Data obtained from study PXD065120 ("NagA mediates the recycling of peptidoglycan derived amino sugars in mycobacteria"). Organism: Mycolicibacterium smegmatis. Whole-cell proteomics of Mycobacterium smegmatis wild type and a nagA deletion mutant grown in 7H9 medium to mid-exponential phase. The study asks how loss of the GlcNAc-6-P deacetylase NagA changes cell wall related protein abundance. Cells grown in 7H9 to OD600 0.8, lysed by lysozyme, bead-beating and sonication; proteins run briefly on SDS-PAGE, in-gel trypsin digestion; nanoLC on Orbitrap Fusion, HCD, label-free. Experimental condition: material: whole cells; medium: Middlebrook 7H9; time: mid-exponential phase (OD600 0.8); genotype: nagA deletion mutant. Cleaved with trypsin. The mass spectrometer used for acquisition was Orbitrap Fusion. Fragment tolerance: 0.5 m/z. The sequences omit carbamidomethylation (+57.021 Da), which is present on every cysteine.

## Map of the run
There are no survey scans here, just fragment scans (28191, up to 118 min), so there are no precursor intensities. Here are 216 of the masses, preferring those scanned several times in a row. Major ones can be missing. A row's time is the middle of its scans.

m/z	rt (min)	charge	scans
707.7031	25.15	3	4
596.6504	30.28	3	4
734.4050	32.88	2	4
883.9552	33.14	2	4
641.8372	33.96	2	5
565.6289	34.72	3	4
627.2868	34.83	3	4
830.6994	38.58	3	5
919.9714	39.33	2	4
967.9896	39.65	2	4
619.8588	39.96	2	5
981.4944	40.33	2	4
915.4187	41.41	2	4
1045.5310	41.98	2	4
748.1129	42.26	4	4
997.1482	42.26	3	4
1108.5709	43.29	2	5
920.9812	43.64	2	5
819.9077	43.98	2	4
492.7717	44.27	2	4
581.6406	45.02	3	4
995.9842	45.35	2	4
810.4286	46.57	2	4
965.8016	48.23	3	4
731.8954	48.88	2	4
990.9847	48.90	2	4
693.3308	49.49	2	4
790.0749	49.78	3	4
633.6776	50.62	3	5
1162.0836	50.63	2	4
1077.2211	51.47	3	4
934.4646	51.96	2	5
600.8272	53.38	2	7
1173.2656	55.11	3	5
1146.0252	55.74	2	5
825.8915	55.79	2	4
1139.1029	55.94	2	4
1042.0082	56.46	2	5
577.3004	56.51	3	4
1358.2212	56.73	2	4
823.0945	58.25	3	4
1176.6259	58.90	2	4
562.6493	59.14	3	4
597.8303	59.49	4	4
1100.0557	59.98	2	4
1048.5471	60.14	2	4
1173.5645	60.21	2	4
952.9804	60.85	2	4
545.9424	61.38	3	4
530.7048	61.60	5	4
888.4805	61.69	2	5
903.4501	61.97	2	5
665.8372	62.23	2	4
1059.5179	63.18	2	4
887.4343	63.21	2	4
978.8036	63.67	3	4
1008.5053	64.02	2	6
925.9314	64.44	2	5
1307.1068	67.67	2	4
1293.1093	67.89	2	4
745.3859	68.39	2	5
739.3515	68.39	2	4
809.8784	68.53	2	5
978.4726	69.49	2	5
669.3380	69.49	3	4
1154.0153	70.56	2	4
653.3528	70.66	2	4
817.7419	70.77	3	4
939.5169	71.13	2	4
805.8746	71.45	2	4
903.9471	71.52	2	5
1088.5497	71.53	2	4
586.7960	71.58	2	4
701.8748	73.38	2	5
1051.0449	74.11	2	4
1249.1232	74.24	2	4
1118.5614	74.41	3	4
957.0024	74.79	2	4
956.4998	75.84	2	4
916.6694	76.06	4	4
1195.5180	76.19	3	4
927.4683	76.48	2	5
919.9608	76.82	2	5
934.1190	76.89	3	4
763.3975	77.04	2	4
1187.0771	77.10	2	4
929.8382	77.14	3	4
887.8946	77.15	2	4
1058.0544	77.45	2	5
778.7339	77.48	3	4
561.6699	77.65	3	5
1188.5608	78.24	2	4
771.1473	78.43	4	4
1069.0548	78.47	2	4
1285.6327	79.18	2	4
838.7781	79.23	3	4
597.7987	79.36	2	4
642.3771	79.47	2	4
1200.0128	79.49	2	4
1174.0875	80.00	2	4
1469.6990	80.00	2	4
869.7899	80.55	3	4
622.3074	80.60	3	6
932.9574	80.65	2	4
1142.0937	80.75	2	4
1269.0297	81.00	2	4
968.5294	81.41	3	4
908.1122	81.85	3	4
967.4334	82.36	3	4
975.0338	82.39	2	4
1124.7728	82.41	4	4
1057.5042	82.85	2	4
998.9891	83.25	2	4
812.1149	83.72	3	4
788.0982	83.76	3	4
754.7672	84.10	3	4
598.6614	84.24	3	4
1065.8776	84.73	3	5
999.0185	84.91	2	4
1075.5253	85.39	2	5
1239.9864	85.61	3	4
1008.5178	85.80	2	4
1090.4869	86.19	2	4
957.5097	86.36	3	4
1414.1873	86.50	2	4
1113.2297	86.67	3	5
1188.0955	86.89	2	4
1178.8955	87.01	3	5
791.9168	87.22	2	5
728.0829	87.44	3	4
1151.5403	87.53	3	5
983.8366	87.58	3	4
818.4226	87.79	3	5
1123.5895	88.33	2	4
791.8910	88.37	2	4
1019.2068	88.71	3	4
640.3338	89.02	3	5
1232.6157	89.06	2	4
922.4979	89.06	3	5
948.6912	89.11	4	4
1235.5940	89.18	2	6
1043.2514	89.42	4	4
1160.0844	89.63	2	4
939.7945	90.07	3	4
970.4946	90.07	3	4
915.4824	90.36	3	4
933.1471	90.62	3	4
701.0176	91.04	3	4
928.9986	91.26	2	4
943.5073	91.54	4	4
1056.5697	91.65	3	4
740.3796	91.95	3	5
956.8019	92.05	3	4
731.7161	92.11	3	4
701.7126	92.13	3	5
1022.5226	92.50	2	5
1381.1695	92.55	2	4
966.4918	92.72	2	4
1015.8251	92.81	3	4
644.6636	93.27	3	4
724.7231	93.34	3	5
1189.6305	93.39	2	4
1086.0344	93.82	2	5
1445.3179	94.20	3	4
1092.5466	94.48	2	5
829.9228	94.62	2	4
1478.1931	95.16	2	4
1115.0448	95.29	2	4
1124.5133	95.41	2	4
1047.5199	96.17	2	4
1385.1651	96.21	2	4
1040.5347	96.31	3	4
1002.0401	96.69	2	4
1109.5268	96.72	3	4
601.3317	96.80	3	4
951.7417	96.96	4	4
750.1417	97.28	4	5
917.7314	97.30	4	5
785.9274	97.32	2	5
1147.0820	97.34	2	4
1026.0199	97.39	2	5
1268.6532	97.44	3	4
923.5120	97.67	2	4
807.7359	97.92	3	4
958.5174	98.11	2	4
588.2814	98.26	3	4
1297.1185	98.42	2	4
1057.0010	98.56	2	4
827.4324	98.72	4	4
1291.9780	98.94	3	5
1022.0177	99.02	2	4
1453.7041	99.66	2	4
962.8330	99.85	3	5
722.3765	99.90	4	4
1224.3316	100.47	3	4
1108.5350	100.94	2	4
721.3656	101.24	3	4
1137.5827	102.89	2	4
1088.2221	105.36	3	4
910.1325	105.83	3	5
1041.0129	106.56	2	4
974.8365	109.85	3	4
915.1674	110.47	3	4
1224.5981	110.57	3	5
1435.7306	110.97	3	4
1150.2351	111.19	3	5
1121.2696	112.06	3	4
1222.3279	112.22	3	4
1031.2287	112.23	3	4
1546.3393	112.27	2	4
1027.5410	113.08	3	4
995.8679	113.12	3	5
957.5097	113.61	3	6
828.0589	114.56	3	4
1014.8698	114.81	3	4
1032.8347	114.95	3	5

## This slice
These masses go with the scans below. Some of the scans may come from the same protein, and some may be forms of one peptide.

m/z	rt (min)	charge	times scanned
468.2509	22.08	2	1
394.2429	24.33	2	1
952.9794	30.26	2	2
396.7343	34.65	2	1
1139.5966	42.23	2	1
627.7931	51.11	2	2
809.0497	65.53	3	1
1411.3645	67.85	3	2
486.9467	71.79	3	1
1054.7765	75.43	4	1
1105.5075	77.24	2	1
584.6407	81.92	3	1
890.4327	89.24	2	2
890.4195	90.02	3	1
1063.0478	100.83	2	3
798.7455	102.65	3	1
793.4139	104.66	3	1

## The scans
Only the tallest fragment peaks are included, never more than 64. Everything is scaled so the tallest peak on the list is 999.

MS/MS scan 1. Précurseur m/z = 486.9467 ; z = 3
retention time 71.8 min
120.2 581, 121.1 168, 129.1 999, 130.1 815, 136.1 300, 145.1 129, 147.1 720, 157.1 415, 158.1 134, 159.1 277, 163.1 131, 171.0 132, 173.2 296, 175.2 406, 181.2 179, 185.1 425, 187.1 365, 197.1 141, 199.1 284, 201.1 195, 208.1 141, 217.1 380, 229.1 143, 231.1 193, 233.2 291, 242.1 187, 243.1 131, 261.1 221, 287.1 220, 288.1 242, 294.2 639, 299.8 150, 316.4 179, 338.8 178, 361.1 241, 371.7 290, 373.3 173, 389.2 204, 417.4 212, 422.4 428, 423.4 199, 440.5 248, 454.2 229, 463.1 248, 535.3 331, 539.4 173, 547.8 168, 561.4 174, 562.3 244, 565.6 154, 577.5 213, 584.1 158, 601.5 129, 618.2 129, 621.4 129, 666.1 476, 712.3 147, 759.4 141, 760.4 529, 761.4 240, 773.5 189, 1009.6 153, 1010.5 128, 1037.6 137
Best hit: KFRFPTFLGAFK 99%
Protein: Ribonucleoside-diphosphate reductase subunit alpha 1 (nrdE1, P0CG99)
Ion assignments: imm. F at 120.2; y1-H2O at 129.1; y1 at 147.1; y2 at 294.2; b5²⁺ at 338.8; y4 at 422.4; b7²⁺ at 463.1; y5 at 535.3; b9²⁺ at 547.8; b4-H2O at 561.4; b4-NH3 at 562.3; y11²⁺ at 666.1; b8 at 1037.6

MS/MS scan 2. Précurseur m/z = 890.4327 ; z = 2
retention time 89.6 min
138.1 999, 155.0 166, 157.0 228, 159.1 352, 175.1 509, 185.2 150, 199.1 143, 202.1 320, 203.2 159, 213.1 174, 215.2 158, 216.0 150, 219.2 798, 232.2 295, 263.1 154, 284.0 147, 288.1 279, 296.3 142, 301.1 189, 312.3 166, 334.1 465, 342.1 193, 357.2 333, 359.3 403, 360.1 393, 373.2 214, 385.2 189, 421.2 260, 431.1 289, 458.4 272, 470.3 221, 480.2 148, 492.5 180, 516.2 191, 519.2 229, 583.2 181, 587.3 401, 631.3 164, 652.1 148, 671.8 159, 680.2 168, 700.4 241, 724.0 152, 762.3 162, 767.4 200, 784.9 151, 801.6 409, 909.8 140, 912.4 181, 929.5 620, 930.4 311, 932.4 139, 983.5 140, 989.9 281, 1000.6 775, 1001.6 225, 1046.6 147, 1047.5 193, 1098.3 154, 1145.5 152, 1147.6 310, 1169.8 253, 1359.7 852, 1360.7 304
Best hit: AM[Oxidation]DSPDFAQTIEVAIR 99%
Protein: Ribonucleoside-diphosphate reductase subunit alpha 1 (nrdE1, P0CG99)
Ion assignments: y1-H2O at 157.0; y1 at 175.1; b2 at 219.2; y2 at 288.1; b3 at 334.1; y3-NH3 at 342.1; y3 at 359.3; b4 at 421.2; y4 at 458.4; y5 at 587.3; y6 at 700.4; y13²⁺ at 724.0; b7-H2O at 762.3; y7 at 801.6; y8-NH3 at 912.4; y8 at 929.5; y8 13C at 930.4; y9 at 1000.6; y9 13C at 1001.6; y10 at 1147.6; y12 at 1359.7; y12 13C at 1360.7

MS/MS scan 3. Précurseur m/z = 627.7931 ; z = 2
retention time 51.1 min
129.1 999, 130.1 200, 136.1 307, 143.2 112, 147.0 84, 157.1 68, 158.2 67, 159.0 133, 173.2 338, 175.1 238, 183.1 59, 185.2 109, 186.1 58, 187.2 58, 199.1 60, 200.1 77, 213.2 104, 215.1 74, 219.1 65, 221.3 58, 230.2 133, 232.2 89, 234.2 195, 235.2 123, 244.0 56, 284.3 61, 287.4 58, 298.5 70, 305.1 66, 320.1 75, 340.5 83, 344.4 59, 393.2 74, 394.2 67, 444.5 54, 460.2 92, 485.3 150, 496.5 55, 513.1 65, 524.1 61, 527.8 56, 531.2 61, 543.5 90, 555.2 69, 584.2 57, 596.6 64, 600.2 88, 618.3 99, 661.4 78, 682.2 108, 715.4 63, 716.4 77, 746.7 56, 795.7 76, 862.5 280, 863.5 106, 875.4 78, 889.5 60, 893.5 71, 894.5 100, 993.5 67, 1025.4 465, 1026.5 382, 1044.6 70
Best hit: TKYFDDYFR 99%
Protein: Putative S-adenosyl-L-methionine-dependent methyltransferase MSMEG_0614/MSMEI_0598 (MSMEG_0614, A0QQ37)
Ion assignments: imm. Y at 136.1; y1-H2O at 157.1; y1 at 175.1; b2-NH3 at 213.2; b2 at 230.2; y2-NH3 at 305.1; b3 at 393.2; y3 at 485.3; y4 at 600.2; y5 at 715.4; y6 at 862.5; y6 13C at 863.5; y7 at 1025.4; y7 13C at 1026.5

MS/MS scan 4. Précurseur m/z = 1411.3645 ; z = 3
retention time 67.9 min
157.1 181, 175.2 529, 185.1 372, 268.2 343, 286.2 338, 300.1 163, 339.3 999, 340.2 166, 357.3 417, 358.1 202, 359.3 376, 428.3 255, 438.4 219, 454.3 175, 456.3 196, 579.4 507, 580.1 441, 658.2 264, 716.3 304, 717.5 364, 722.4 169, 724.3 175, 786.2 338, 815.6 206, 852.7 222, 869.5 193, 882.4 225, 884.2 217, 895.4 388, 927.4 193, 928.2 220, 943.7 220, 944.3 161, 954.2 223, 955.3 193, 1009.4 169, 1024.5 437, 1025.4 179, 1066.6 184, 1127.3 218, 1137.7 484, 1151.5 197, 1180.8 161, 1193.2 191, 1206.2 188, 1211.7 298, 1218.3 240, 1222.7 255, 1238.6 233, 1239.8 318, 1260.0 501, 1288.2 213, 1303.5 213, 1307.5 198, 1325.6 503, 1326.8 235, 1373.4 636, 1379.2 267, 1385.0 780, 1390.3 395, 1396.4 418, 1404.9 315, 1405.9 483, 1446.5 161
Best hit: ALTAVSDQTHITSVPSIEQGNNDSHAIGLGQM[Oxidation]NLHGYLAR 99%
Protein: Ribonucleoside-diphosphate reductase subunit alpha 1 (nrdE1, P0CG99)
Ion assignments: a2 or y1-H2O at 157.1; y1 at 175.2; b2 at 185.1; b3-H2O at 268.2; b3 at 286.2; b4-H2O at 339.3; b4 at 357.3; y3 at 359.3; a5 at 428.3; b5-H2O at 438.4; b5 at 456.3; y5 at 579.4; b7 at 658.2; y6 at 716.3; y15²⁺ at 815.6; b9-H2O at 869.5; y16²⁺ at 884.2; y17²⁺ at 927.4; y8 at 943.7; b10 at 1024.5; b10 13C at 1025.4; b21-H2O²⁺ at 1066.6; b11 at 1137.7; b12 at 1238.6; y35³⁺ at 1260.0; b13 at 1325.6; b13 13C at 1326.8; y26²⁺ at 1404.9

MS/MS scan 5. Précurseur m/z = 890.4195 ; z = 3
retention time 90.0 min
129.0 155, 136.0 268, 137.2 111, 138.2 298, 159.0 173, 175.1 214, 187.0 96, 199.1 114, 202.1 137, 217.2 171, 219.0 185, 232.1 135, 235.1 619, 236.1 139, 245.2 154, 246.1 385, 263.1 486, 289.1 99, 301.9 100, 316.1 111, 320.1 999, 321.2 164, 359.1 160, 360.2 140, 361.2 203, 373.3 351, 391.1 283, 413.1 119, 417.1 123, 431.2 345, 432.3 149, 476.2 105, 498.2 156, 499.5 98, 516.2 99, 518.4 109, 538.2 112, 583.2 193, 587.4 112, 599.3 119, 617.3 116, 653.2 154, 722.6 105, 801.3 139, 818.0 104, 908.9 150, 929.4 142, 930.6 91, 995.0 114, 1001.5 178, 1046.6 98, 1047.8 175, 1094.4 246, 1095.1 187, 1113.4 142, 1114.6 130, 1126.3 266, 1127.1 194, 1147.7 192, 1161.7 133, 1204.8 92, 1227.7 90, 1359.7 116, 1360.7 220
Best hit: VYGVPFADVSVTEKYYEM[Oxidation]VDDAR 99%
Protein: Ribonucleoside-diphosphate reductase subunit alpha 1 (nrdE1, P0CG99)
Ion assignments: imm. Y at 136.0; y1 at 175.1; a2 at 235.1; b2-H2O at 245.2; y2 at 246.1; b2 at 263.1; b3 at 320.1; y3 at 361.2; y4 at 476.2; b5 at 516.2; y13²⁺ at 818.0; y19²⁺ at 1126.3

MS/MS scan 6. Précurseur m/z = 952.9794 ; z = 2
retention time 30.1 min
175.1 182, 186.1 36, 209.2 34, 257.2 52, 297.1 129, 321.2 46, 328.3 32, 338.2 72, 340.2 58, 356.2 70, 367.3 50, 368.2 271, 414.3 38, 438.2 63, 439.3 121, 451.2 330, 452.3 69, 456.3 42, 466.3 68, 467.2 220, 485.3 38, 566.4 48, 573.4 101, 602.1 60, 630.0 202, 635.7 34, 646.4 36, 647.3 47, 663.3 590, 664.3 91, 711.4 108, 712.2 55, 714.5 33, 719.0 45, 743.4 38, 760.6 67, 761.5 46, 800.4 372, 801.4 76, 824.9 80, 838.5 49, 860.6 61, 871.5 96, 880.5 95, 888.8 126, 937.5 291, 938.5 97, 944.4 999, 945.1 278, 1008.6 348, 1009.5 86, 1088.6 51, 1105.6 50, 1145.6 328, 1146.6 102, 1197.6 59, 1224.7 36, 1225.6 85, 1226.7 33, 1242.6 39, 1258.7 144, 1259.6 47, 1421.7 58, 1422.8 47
Best hit: QGAGAVYLHAHHPDIYR 99%
Protein: Ribonucleoside-diphosphate reductase subunit alpha 1 (nrdE1, P0CG99)
Ion assignments: y1 at 175.1; b2 at 186.1; b3 at 257.2; b4-NH3 at 297.1; y2-NH3 at 321.2; y2 at 338.2; b5-H2O at 367.3; b5-NH3 at 368.2; y3 at 451.2; y3 13C at 452.3; a6 at 456.3; b6-H2O at 466.3; b6-NH3 at 467.2; y4 at 566.4; y9²⁺ at 573.4; y10²⁺ at 630.0; y5-NH3 at 646.4; b7 at 647.3; y5 at 663.3; y5 13C at 664.3; y11²⁺ at 711.4; b8-NH3 at 743.4; b8 at 760.6; y6 at 800.4; y6 13C at 801.4; y14²⁺ at 824.9; y15²⁺ at 860.6; b9-NH3 at 880.5; y16²⁺ at 888.8; y7 at 937.5; y7 13C at 938.5; precursor-H2O²⁺ at 944.4; y8 at 1008.6; y8 13C at 1009.5; b11-NH3 at 1088.6; b11 at 1105.6; y9 at 1145.6; y9 13C at 1146.6; b12-H2O at 1224.7; b12-NH3 at 1225.6; b12-NH3 13C at 1226.7; b12 at 1242.6; y10 at 1258.7; y10 13C at 1259.6; y11 at 1421.7; y11 13C at 1422.8

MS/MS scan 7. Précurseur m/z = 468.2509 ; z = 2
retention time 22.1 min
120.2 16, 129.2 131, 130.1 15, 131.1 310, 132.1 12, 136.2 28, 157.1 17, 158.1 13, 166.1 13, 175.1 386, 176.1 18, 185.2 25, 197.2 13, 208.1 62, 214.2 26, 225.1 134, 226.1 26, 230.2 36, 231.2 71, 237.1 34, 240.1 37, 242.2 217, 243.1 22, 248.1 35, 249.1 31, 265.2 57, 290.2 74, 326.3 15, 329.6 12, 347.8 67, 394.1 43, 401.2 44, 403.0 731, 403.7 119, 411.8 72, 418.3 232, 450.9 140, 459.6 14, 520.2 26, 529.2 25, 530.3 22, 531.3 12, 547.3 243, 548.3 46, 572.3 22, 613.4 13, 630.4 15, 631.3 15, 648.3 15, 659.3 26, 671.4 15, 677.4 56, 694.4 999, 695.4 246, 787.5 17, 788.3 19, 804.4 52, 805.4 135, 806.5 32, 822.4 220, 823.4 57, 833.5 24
Best hit: IQFEKDR 99%
Protein: Ribonucleoside-diphosphate reductase subunit alpha 1 (nrdE1, P0CG99)
Ion assignments: y1 at 175.1; a2 at 214.2; b2-NH3 at 225.1; b2 at 242.2; y2 at 290.2; y5²⁺ at 347.8; y3-NH3 at 401.2; y6²⁺ at 411.8; y3 at 418.3; y4-H2O at 529.2; y4 at 547.3; y4 13C at 548.3; y5-NH3 at 677.4; y5 at 694.4; y5 13C at 695.4; y6-H2O at 804.4; y6-NH3 at 805.4; y6-NH3 13C at 806.5; y6 at 822.4; y6 13C at 823.4

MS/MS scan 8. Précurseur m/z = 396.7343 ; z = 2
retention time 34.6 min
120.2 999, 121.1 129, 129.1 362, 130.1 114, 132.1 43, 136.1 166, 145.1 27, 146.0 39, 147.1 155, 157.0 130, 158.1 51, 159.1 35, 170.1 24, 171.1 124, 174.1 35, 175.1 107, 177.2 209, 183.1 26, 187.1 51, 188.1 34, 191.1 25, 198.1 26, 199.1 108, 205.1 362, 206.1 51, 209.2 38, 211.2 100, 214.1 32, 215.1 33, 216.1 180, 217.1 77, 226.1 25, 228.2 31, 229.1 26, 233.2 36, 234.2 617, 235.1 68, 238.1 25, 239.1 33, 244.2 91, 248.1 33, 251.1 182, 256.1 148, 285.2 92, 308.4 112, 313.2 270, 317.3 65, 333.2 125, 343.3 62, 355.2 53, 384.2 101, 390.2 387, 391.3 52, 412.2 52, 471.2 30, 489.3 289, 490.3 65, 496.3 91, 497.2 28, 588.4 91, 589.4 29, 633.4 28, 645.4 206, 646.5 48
Best hit: FGVVGVSK 99%
Protein: D-threitol dehydrogenase (dthD, A0QYC2)
Ion assignments: y1-H2O at 129.1; y1 at 147.1; a2 at 177.2; b2-H2O at 187.1; b2 at 205.1; y2-H2O at 216.1; y2 at 234.2; y3 at 333.2; y4 at 390.2; y4 13C at 391.3; y5-H2O at 471.2; y5 at 489.3; y5 13C at 490.3; y6 at 588.4; y6 13C at 589.4; y7 at 645.4

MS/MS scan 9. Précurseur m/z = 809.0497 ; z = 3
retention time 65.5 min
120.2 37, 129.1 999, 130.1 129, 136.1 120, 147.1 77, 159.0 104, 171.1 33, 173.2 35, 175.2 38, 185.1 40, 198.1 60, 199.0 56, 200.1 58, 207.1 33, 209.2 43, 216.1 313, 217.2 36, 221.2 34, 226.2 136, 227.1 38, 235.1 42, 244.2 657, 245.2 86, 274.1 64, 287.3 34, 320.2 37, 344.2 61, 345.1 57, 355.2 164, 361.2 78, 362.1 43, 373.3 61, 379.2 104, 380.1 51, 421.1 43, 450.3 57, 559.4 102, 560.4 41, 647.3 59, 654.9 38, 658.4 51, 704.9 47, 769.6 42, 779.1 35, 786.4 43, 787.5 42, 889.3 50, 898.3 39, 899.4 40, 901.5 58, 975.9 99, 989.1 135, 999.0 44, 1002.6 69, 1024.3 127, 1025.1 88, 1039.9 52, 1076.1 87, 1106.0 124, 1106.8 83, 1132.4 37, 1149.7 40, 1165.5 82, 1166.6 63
Best hit: SKYASGEFFDKYTDQVWEPK 99%
Protein: Ribonucleoside-diphosphate reductase subunit alpha 1 (nrdE1, P0CG99)
Ion assignments: imm. F at 120.2; y1-H2O at 129.1; imm. Y at 136.1; y1 at 147.1; imm. W at 159.0; b2-H2O at 198.1; b2 at 216.1; y2 at 244.2; y3-H2O at 355.2; b3-H2O at 361.2; y3 at 373.3; b3 at 379.2; b4 at 450.3; y4 at 559.4; y4 13C at 560.4; y10²⁺ at 647.3; y5 at 658.4; y11²⁺ at 704.9; y6 at 786.4; y7 at 901.5; y8 at 1002.6; y17²⁺ at 1024.3; y18²⁺ at 1106.0; b10 at 1132.4; y9 at 1165.5; y9 13C at 1166.6

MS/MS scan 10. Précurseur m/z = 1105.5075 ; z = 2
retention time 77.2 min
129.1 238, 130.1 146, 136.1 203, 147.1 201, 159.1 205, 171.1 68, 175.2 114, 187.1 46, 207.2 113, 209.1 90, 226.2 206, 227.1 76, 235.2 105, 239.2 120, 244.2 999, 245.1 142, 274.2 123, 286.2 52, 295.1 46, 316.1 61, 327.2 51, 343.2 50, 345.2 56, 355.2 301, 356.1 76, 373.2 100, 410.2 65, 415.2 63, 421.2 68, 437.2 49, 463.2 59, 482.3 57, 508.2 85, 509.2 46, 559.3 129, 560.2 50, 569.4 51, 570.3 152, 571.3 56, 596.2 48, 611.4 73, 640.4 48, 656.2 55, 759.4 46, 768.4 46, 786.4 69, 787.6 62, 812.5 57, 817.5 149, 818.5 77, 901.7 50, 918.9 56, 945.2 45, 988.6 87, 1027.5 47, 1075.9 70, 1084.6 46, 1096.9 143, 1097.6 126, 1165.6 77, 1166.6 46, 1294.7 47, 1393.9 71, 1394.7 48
Relative to scan 9, the neutral mass is about 215.13 Da lighter. Shared peaks include scan 9's y1, y2, y3, y4, y6 and y9. Shifted by that mass: that scan's b4 to 235.2 (b2 here).
Best hit: YASGEFFDKYTDQVWEPK 99%
Protein: Ribonucleoside-diphosphate reductase subunit alpha 1 (nrdE1, P0CG99)
Ion assignments: y1-H2O at 129.1; y1 at 147.1; imm. W at 159.1; a2 at 207.2; y2-H2O at 226.2; b2 at 235.2; y2 at 244.2; y3-H2O at 355.2; y3 at 373.2; b5 at 508.2; y4 at 559.3; y4 13C at 560.2; y5-H2O at 640.4; y6-H2O at 768.4; y6 at 786.4; b14-H2O²⁺ at 817.5; y15²⁺ at 945.2; y16²⁺ at 988.6; b9-H2O at 1027.5; y9 at 1165.6; y9 13C at 1166.6

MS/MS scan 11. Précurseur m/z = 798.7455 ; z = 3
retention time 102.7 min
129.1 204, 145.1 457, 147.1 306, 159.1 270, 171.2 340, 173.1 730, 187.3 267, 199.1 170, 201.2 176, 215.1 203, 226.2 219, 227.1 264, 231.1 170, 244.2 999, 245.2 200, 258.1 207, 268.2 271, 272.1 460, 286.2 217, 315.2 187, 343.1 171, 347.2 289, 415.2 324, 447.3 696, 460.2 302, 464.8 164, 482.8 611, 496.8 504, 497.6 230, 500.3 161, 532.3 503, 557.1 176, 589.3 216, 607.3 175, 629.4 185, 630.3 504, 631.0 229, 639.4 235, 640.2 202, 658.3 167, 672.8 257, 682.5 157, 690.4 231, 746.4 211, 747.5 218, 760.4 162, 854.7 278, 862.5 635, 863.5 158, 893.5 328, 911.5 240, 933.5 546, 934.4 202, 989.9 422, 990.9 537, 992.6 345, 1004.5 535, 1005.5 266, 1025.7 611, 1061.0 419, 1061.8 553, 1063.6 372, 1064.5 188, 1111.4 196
Best hit: FEDRVVM[Oxidation]VALTLAAGDTELAEK 99%
Protein: Ribonucleoside-diphosphate reductase subunit alpha 1 (nrdE1, P0CG99)
Ion assignments: y1-H2O at 129.1; y1 at 147.1; y3 at 347.2; b7²⁺ at 447.3; y4 at 460.2; b8²⁺ at 496.8; b9²⁺ at 532.3; y5 at 589.3; b5-H2O at 629.4; b5-NH3 or b11-H2O²⁺ at 630.3; b11²⁺ at 639.4; y6 at 690.4; b6 at 746.4; y8 at 862.5; y8 13C at 863.5; b7 at 893.5; y9 at 933.5; y9 13C at 934.4; b8 at 992.6; y10 at 1004.5; y10 13C at 1005.5; b9 at 1063.6; b9 13C at 1064.5

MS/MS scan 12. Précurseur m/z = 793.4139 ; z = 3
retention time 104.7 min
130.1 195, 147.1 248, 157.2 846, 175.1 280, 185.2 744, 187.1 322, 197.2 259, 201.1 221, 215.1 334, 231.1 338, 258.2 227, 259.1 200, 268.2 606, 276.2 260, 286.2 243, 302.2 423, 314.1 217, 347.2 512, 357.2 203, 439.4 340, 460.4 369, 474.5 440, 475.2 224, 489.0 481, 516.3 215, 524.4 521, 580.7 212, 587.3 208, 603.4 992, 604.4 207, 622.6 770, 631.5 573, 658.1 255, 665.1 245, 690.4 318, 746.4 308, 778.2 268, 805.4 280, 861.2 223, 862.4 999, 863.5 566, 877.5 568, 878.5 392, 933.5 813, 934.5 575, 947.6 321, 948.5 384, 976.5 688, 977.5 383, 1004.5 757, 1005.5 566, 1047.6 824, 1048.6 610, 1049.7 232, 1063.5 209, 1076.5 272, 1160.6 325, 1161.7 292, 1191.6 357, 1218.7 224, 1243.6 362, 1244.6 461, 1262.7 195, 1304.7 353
Compared with scan 11, this peptide measures about 15.99 Da lighter. Shared peaks include scan 11's b6, y1, y3, y4, y6, y8, y9 and y10. Moved by the same mass, divided by the ion's charge: that scan's b7 to 877.5, b7²⁺ to 439.4, b8 to 976.5, b8²⁺ to 489.0, b9 to 1047.6.
Best hit: FEDRVVMVALTLAAGDTELAEK 99%
Protein: Ribonucleoside-diphosphate reductase subunit alpha 1 (nrdE1, P0CG99)
Ion assignments: y1-NH3 at 130.1; y1 at 147.1; y2-H2O at 258.2; y2 at 276.2; y3 at 347.2; b7²⁺ at 439.4; y4 at 460.4; b8²⁺ at 489.0; b9²⁺ at 524.4; b10²⁺ at 580.7; b11²⁺ at 631.5; y6 at 690.4; b6 at 746.4; y7 at 805.4; y8 at 862.4; y8 13C at 863.5; b7 at 877.5; b7 13C at 878.5; y9 at 933.5; y9 13C at 934.5; b8 at 976.5; b8 13C at 977.5; y10 at 1004.5; y10 13C at 1005.5; b9 at 1047.6; b9 13C at 1048.6; b10 at 1160.6; b10 13C at 1161.7; y12 at 1218.7

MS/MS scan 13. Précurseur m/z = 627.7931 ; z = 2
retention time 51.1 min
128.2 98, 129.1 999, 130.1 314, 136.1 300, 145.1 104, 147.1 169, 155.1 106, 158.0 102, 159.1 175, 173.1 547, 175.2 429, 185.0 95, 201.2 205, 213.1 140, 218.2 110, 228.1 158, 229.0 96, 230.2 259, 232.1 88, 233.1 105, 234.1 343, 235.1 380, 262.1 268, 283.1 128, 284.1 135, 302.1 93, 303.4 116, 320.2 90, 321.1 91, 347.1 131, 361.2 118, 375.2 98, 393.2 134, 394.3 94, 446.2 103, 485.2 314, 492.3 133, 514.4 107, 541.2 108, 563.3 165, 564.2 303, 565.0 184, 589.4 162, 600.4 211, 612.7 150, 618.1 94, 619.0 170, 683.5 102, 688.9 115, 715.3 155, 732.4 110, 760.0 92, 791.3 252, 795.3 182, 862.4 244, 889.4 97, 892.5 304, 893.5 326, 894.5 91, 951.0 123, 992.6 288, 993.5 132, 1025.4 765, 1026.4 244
Same precursor as scan 3 and at about the same time. The peaks in common include scan 3's b2, b3, y1, y3, y4, y5, y6 and y7.
Best hit: TKYFDDYFR 99%
Protein: Putative S-adenosyl-L-methionine-dependent methyltransferase MSMEG_0614/MSMEI_0598 (MSMEG_0614, A0QQ37)
Ion assignments: imm. Y at 136.1; y1 at 175.2; b2-NH3 at 213.1; b2 at 230.2; b3-H2O at 375.2; b3 at 393.2; y3 at 485.2; y4 at 600.4; precursor-H2O²⁺ at 619.0; y5 at 715.3; y6 at 862.4; y7 at 1025.4; y7 13C at 1026.4

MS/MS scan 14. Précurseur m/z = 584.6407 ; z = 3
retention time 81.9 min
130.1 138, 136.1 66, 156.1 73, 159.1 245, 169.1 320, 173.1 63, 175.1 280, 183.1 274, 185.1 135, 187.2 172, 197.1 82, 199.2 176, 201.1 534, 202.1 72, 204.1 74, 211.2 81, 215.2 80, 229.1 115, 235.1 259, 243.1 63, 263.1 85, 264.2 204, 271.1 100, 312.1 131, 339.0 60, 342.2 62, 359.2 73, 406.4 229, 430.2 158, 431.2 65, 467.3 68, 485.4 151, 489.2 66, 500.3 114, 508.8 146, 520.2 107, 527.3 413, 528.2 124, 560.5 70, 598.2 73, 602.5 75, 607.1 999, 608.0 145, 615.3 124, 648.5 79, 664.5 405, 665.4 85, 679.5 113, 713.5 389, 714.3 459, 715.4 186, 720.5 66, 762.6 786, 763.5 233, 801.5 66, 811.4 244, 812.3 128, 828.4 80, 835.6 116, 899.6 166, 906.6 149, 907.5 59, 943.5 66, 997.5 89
Best hit: EVPVDLRDDWPAALR 99%
Protein: Putative S-adenosyl-L-methionine-dependent methyltransferase MSMEG_0614/MSMEI_0598 (MSMEG_0614, A0QQ37)
Ion assignments: imm. W at 159.1; y1 at 175.1; a2 at 201.1; b2-H2O at 211.2; b2 at 229.1; y5²⁺ at 264.2; y3-NH3 at 342.2; y3 at 359.2; y4 at 430.2; y13³⁺ at 508.8; b9²⁺ at 520.2; y5 at 527.3; y5 13C at 528.2; y10²⁺ at 607.1; y11²⁺ at 664.5; y6 at 713.5; y12²⁺ at 714.3; y13²⁺ at 762.6; y7 at 828.4; y8 at 943.5

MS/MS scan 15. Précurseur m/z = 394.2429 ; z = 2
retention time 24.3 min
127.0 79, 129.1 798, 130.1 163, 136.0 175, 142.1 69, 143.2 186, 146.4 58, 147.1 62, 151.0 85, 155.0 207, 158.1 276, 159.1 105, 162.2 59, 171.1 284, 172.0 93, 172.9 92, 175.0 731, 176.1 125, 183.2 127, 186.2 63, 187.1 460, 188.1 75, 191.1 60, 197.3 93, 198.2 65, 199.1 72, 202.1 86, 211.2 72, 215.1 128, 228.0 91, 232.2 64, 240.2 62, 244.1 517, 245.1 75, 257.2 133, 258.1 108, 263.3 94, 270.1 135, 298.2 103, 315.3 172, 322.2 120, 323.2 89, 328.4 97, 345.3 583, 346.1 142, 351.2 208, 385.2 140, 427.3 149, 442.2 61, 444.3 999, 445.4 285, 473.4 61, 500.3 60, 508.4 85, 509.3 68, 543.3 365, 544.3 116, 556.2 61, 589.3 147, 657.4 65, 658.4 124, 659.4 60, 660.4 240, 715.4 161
Best hit: KEGKIGR 99%
Protein: Ribonucleoside-diphosphate reductase subunit alpha 1 (nrdE1, P0CG99)
Ion assignments: y1-NH3 at 158.1; y1 at 175.0; y2-NH3 at 215.1; y2 at 232.2; b2-H2O at 240.2; b3-NH3 at 298.2; b3 at 315.3; y3 at 345.3; precursor-H2O²⁺ at 385.2; y4 at 473.4; b5 at 556.2

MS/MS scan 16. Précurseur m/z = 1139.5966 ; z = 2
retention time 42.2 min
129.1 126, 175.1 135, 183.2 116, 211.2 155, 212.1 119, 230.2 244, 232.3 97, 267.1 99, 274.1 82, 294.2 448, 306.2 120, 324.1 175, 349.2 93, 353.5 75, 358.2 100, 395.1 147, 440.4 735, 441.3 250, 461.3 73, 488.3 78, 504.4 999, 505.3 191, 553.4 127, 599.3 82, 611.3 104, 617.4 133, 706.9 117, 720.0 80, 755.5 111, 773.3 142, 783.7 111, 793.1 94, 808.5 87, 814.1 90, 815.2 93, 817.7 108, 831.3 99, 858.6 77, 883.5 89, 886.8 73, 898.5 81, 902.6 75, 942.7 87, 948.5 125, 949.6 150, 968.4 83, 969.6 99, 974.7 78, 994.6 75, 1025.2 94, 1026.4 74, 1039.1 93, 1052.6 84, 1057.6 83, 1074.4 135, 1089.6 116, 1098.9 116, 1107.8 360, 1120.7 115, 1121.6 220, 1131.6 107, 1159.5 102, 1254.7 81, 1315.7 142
Best hit: EHGAPIKNIENQSSGVIPIM[Oxidation]K 90%
Protein: Ribonucleoside-diphosphate reductase subunit alpha 1 (nrdE1, P0CG99)
Ion assignments: y1-H2O at 129.1; b2 at 267.1; y2 at 294.2; b3-H2O at 306.2; b3 at 324.1; b4 at 395.1; y4 at 504.4; y4 13C at 505.3; y5-H2O at 599.3; y5 at 617.4; y7-H2O at 755.5; y7 or y14²⁺ at 773.3; y17²⁺ or b9-H2O at 942.7; y10-H2O or b20-H2O²⁺ at 1057.6; b10 at 1089.6

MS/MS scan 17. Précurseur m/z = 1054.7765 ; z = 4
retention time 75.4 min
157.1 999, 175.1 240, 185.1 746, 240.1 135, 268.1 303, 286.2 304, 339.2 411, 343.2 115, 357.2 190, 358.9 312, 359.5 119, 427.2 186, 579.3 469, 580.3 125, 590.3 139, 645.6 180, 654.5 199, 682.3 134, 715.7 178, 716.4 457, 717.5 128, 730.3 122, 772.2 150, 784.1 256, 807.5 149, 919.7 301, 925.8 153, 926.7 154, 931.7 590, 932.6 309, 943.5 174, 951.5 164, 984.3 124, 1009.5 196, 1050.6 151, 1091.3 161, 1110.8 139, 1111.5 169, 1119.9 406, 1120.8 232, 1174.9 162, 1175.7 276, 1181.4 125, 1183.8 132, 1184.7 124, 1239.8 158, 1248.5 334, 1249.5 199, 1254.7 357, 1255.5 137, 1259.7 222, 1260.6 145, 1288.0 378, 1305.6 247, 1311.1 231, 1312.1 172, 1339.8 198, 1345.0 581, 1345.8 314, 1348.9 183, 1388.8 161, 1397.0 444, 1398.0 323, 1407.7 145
Relative to scan 4, this peptide measures about 15.99 Da lighter. The peaks in common include scan 4's b2, b3, b4, y1, y5, y6 and y8. Moved by the same mass, divided by the ion's charge: that scan's y15²⁺ to 807.5, y17²⁺ to 919.7, y26²⁺ to 1397.0, y35³⁺ to 1254.7.
Best hit: ALTAVSDQTHITSVPSIEQGNNDSHAIGLGQMNLHGYLAR 99%
Protein: Ribonucleoside-diphosphate reductase subunit alpha 1 (nrdE1, P0CG99)
Ion assignments: y1-H2O or a2 at 157.1; y1 at 175.1; b2 at 185.1; b3-H2O at 268.1; b3 at 286.2; b4-H2O at 339.2; b4 at 357.2; y6²⁺ at 358.9; y5 at 579.3; y5 13C at 580.3; y6 at 716.4; y6 13C at 717.5; y14²⁺ at 772.2; y15²⁺ at 807.5; y17²⁺ at 919.7; y26³⁺ at 931.7; y8 at 943.5; b20-H2O²⁺ at 1009.5; precursor-H2O⁴⁺ at 1050.6; y20²⁺ at 1091.3; y31³⁺ or y21-H2O²⁺ at 1110.8; y21²⁺ at 1119.9; y22²⁺ at 1183.8; y23²⁺ at 1248.5; y35³⁺ at 1254.7; y11 at 1259.7; y11 13C at 1260.6; y37³⁺ at 1311.1; y38³⁺ at 1345.0; y26²⁺ at 1397.0; b14-NH3 at 1407.7

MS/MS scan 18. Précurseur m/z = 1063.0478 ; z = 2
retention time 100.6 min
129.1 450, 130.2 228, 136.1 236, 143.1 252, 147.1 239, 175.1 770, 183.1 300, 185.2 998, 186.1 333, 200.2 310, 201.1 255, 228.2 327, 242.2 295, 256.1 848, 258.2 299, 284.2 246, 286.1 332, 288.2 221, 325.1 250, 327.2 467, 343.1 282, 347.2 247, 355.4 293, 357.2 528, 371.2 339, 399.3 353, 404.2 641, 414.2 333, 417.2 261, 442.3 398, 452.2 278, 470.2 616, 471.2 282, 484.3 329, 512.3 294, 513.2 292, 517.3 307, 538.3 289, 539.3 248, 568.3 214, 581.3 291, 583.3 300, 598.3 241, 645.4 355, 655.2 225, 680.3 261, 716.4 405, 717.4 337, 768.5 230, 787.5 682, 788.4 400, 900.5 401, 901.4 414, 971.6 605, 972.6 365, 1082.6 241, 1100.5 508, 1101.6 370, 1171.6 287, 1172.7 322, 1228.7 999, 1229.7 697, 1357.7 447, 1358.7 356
Best hit: IAAVDLNAEGAEALAAQLGGDR 99%
Protein: D-threitol dehydrogenase (dthD, A0QYC2)
Ion assignments: y1 at 175.1; b2 at 185.2; a3 at 228.2; b3 at 256.1; a4 at 327.2; y3 at 347.2; b4 at 355.4; y4 at 404.2; a5 at 442.3; b5-H2O at 452.2; b5 at 470.2; y5 at 517.3; b6 at 583.3; y6 at 645.4; b7-NH3 at 680.3; y7 at 716.4; b8 at 768.5; y8 at 787.5; y8 13C at 788.4; y9 at 900.5; y10 at 971.6; y10 13C at 972.6; y11-H2O at 1082.6; y11 at 1100.5; y11 13C at 1101.6; y12 at 1171.6; y13 at 1228.7; y13 13C at 1229.7; y14 at 1357.7; y14 13C at 1358.7

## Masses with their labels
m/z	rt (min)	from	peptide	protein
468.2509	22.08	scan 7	IQFEKDR	nrdE1
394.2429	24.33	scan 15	KEGKIGR	nrdE1
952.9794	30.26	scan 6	QGAGAVYLHAHHPDIYR	nrdE1
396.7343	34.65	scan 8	FGVVGVSK	dthD
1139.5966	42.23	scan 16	EHGAPIKNIENQSSGVIPIM[Oxidation]K	nrdE1
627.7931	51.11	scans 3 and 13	TKYFDDYFR	MSMEG_0614
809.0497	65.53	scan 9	SKYASGEFFDKYTDQVWEPK	nrdE1
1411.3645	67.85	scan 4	ALTAVSDQTHITSVPSIEQGNNDSHAIGLGQM[Oxidation]NLHGYLAR	nrdE1
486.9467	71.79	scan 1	KFRFPTFLGAFK	nrdE1
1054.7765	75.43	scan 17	ALTAVSDQTHITSVPSIEQGNNDSHAIGLGQMNLHGYLAR	nrdE1
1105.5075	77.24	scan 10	YASGEFFDKYTDQVWEPK	nrdE1
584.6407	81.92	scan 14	EVPVDLRDDWPAALR	MSMEG_0614
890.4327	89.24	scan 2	AM[Oxidation]DSPDFAQTIEVAIR	nrdE1
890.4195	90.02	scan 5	VYGVPFADVSVTEKYYEM[Oxidation]VDDAR	nrdE1
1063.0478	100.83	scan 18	IAAVDLNAEGAEALAAQLGGDR	dthD
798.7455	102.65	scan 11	FEDRVVM[Oxidation]VALTLAAGDTELAEK	nrdE1
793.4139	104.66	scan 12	FEDRVVMVALTLAAGDTELAEK	nrdE1

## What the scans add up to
- Scans 1, 2, 4, 5, 6, 7, 9, 10, 11, 12, 15, 16 and 17: 11 peptides of Ribonucleoside-diphosphate reductase subunit alpha 1 (nrdE1, P0CG99). These scans cover residues 40-46, 104-115, 134-155, 224-244, 260-276, 325-347, 433-488, 534-553 and 621-627 of its 722 residues.
- Scans 3, 13 and 14: 2 peptides of Putative S-adenosyl-L-methionine-dependent methyltransferase MSMEG_0614/MSMEI_0598 (MSMEG_0614, A0QQ37). These scans cover residues 81-89 and 150-164 of its 297 residues.
- Scans 8 and 18: 2 peptides of D-threitol dehydrogenase (dthD, A0QYC2). These scans cover residues 44-65 and 171-178 of its 260 residues.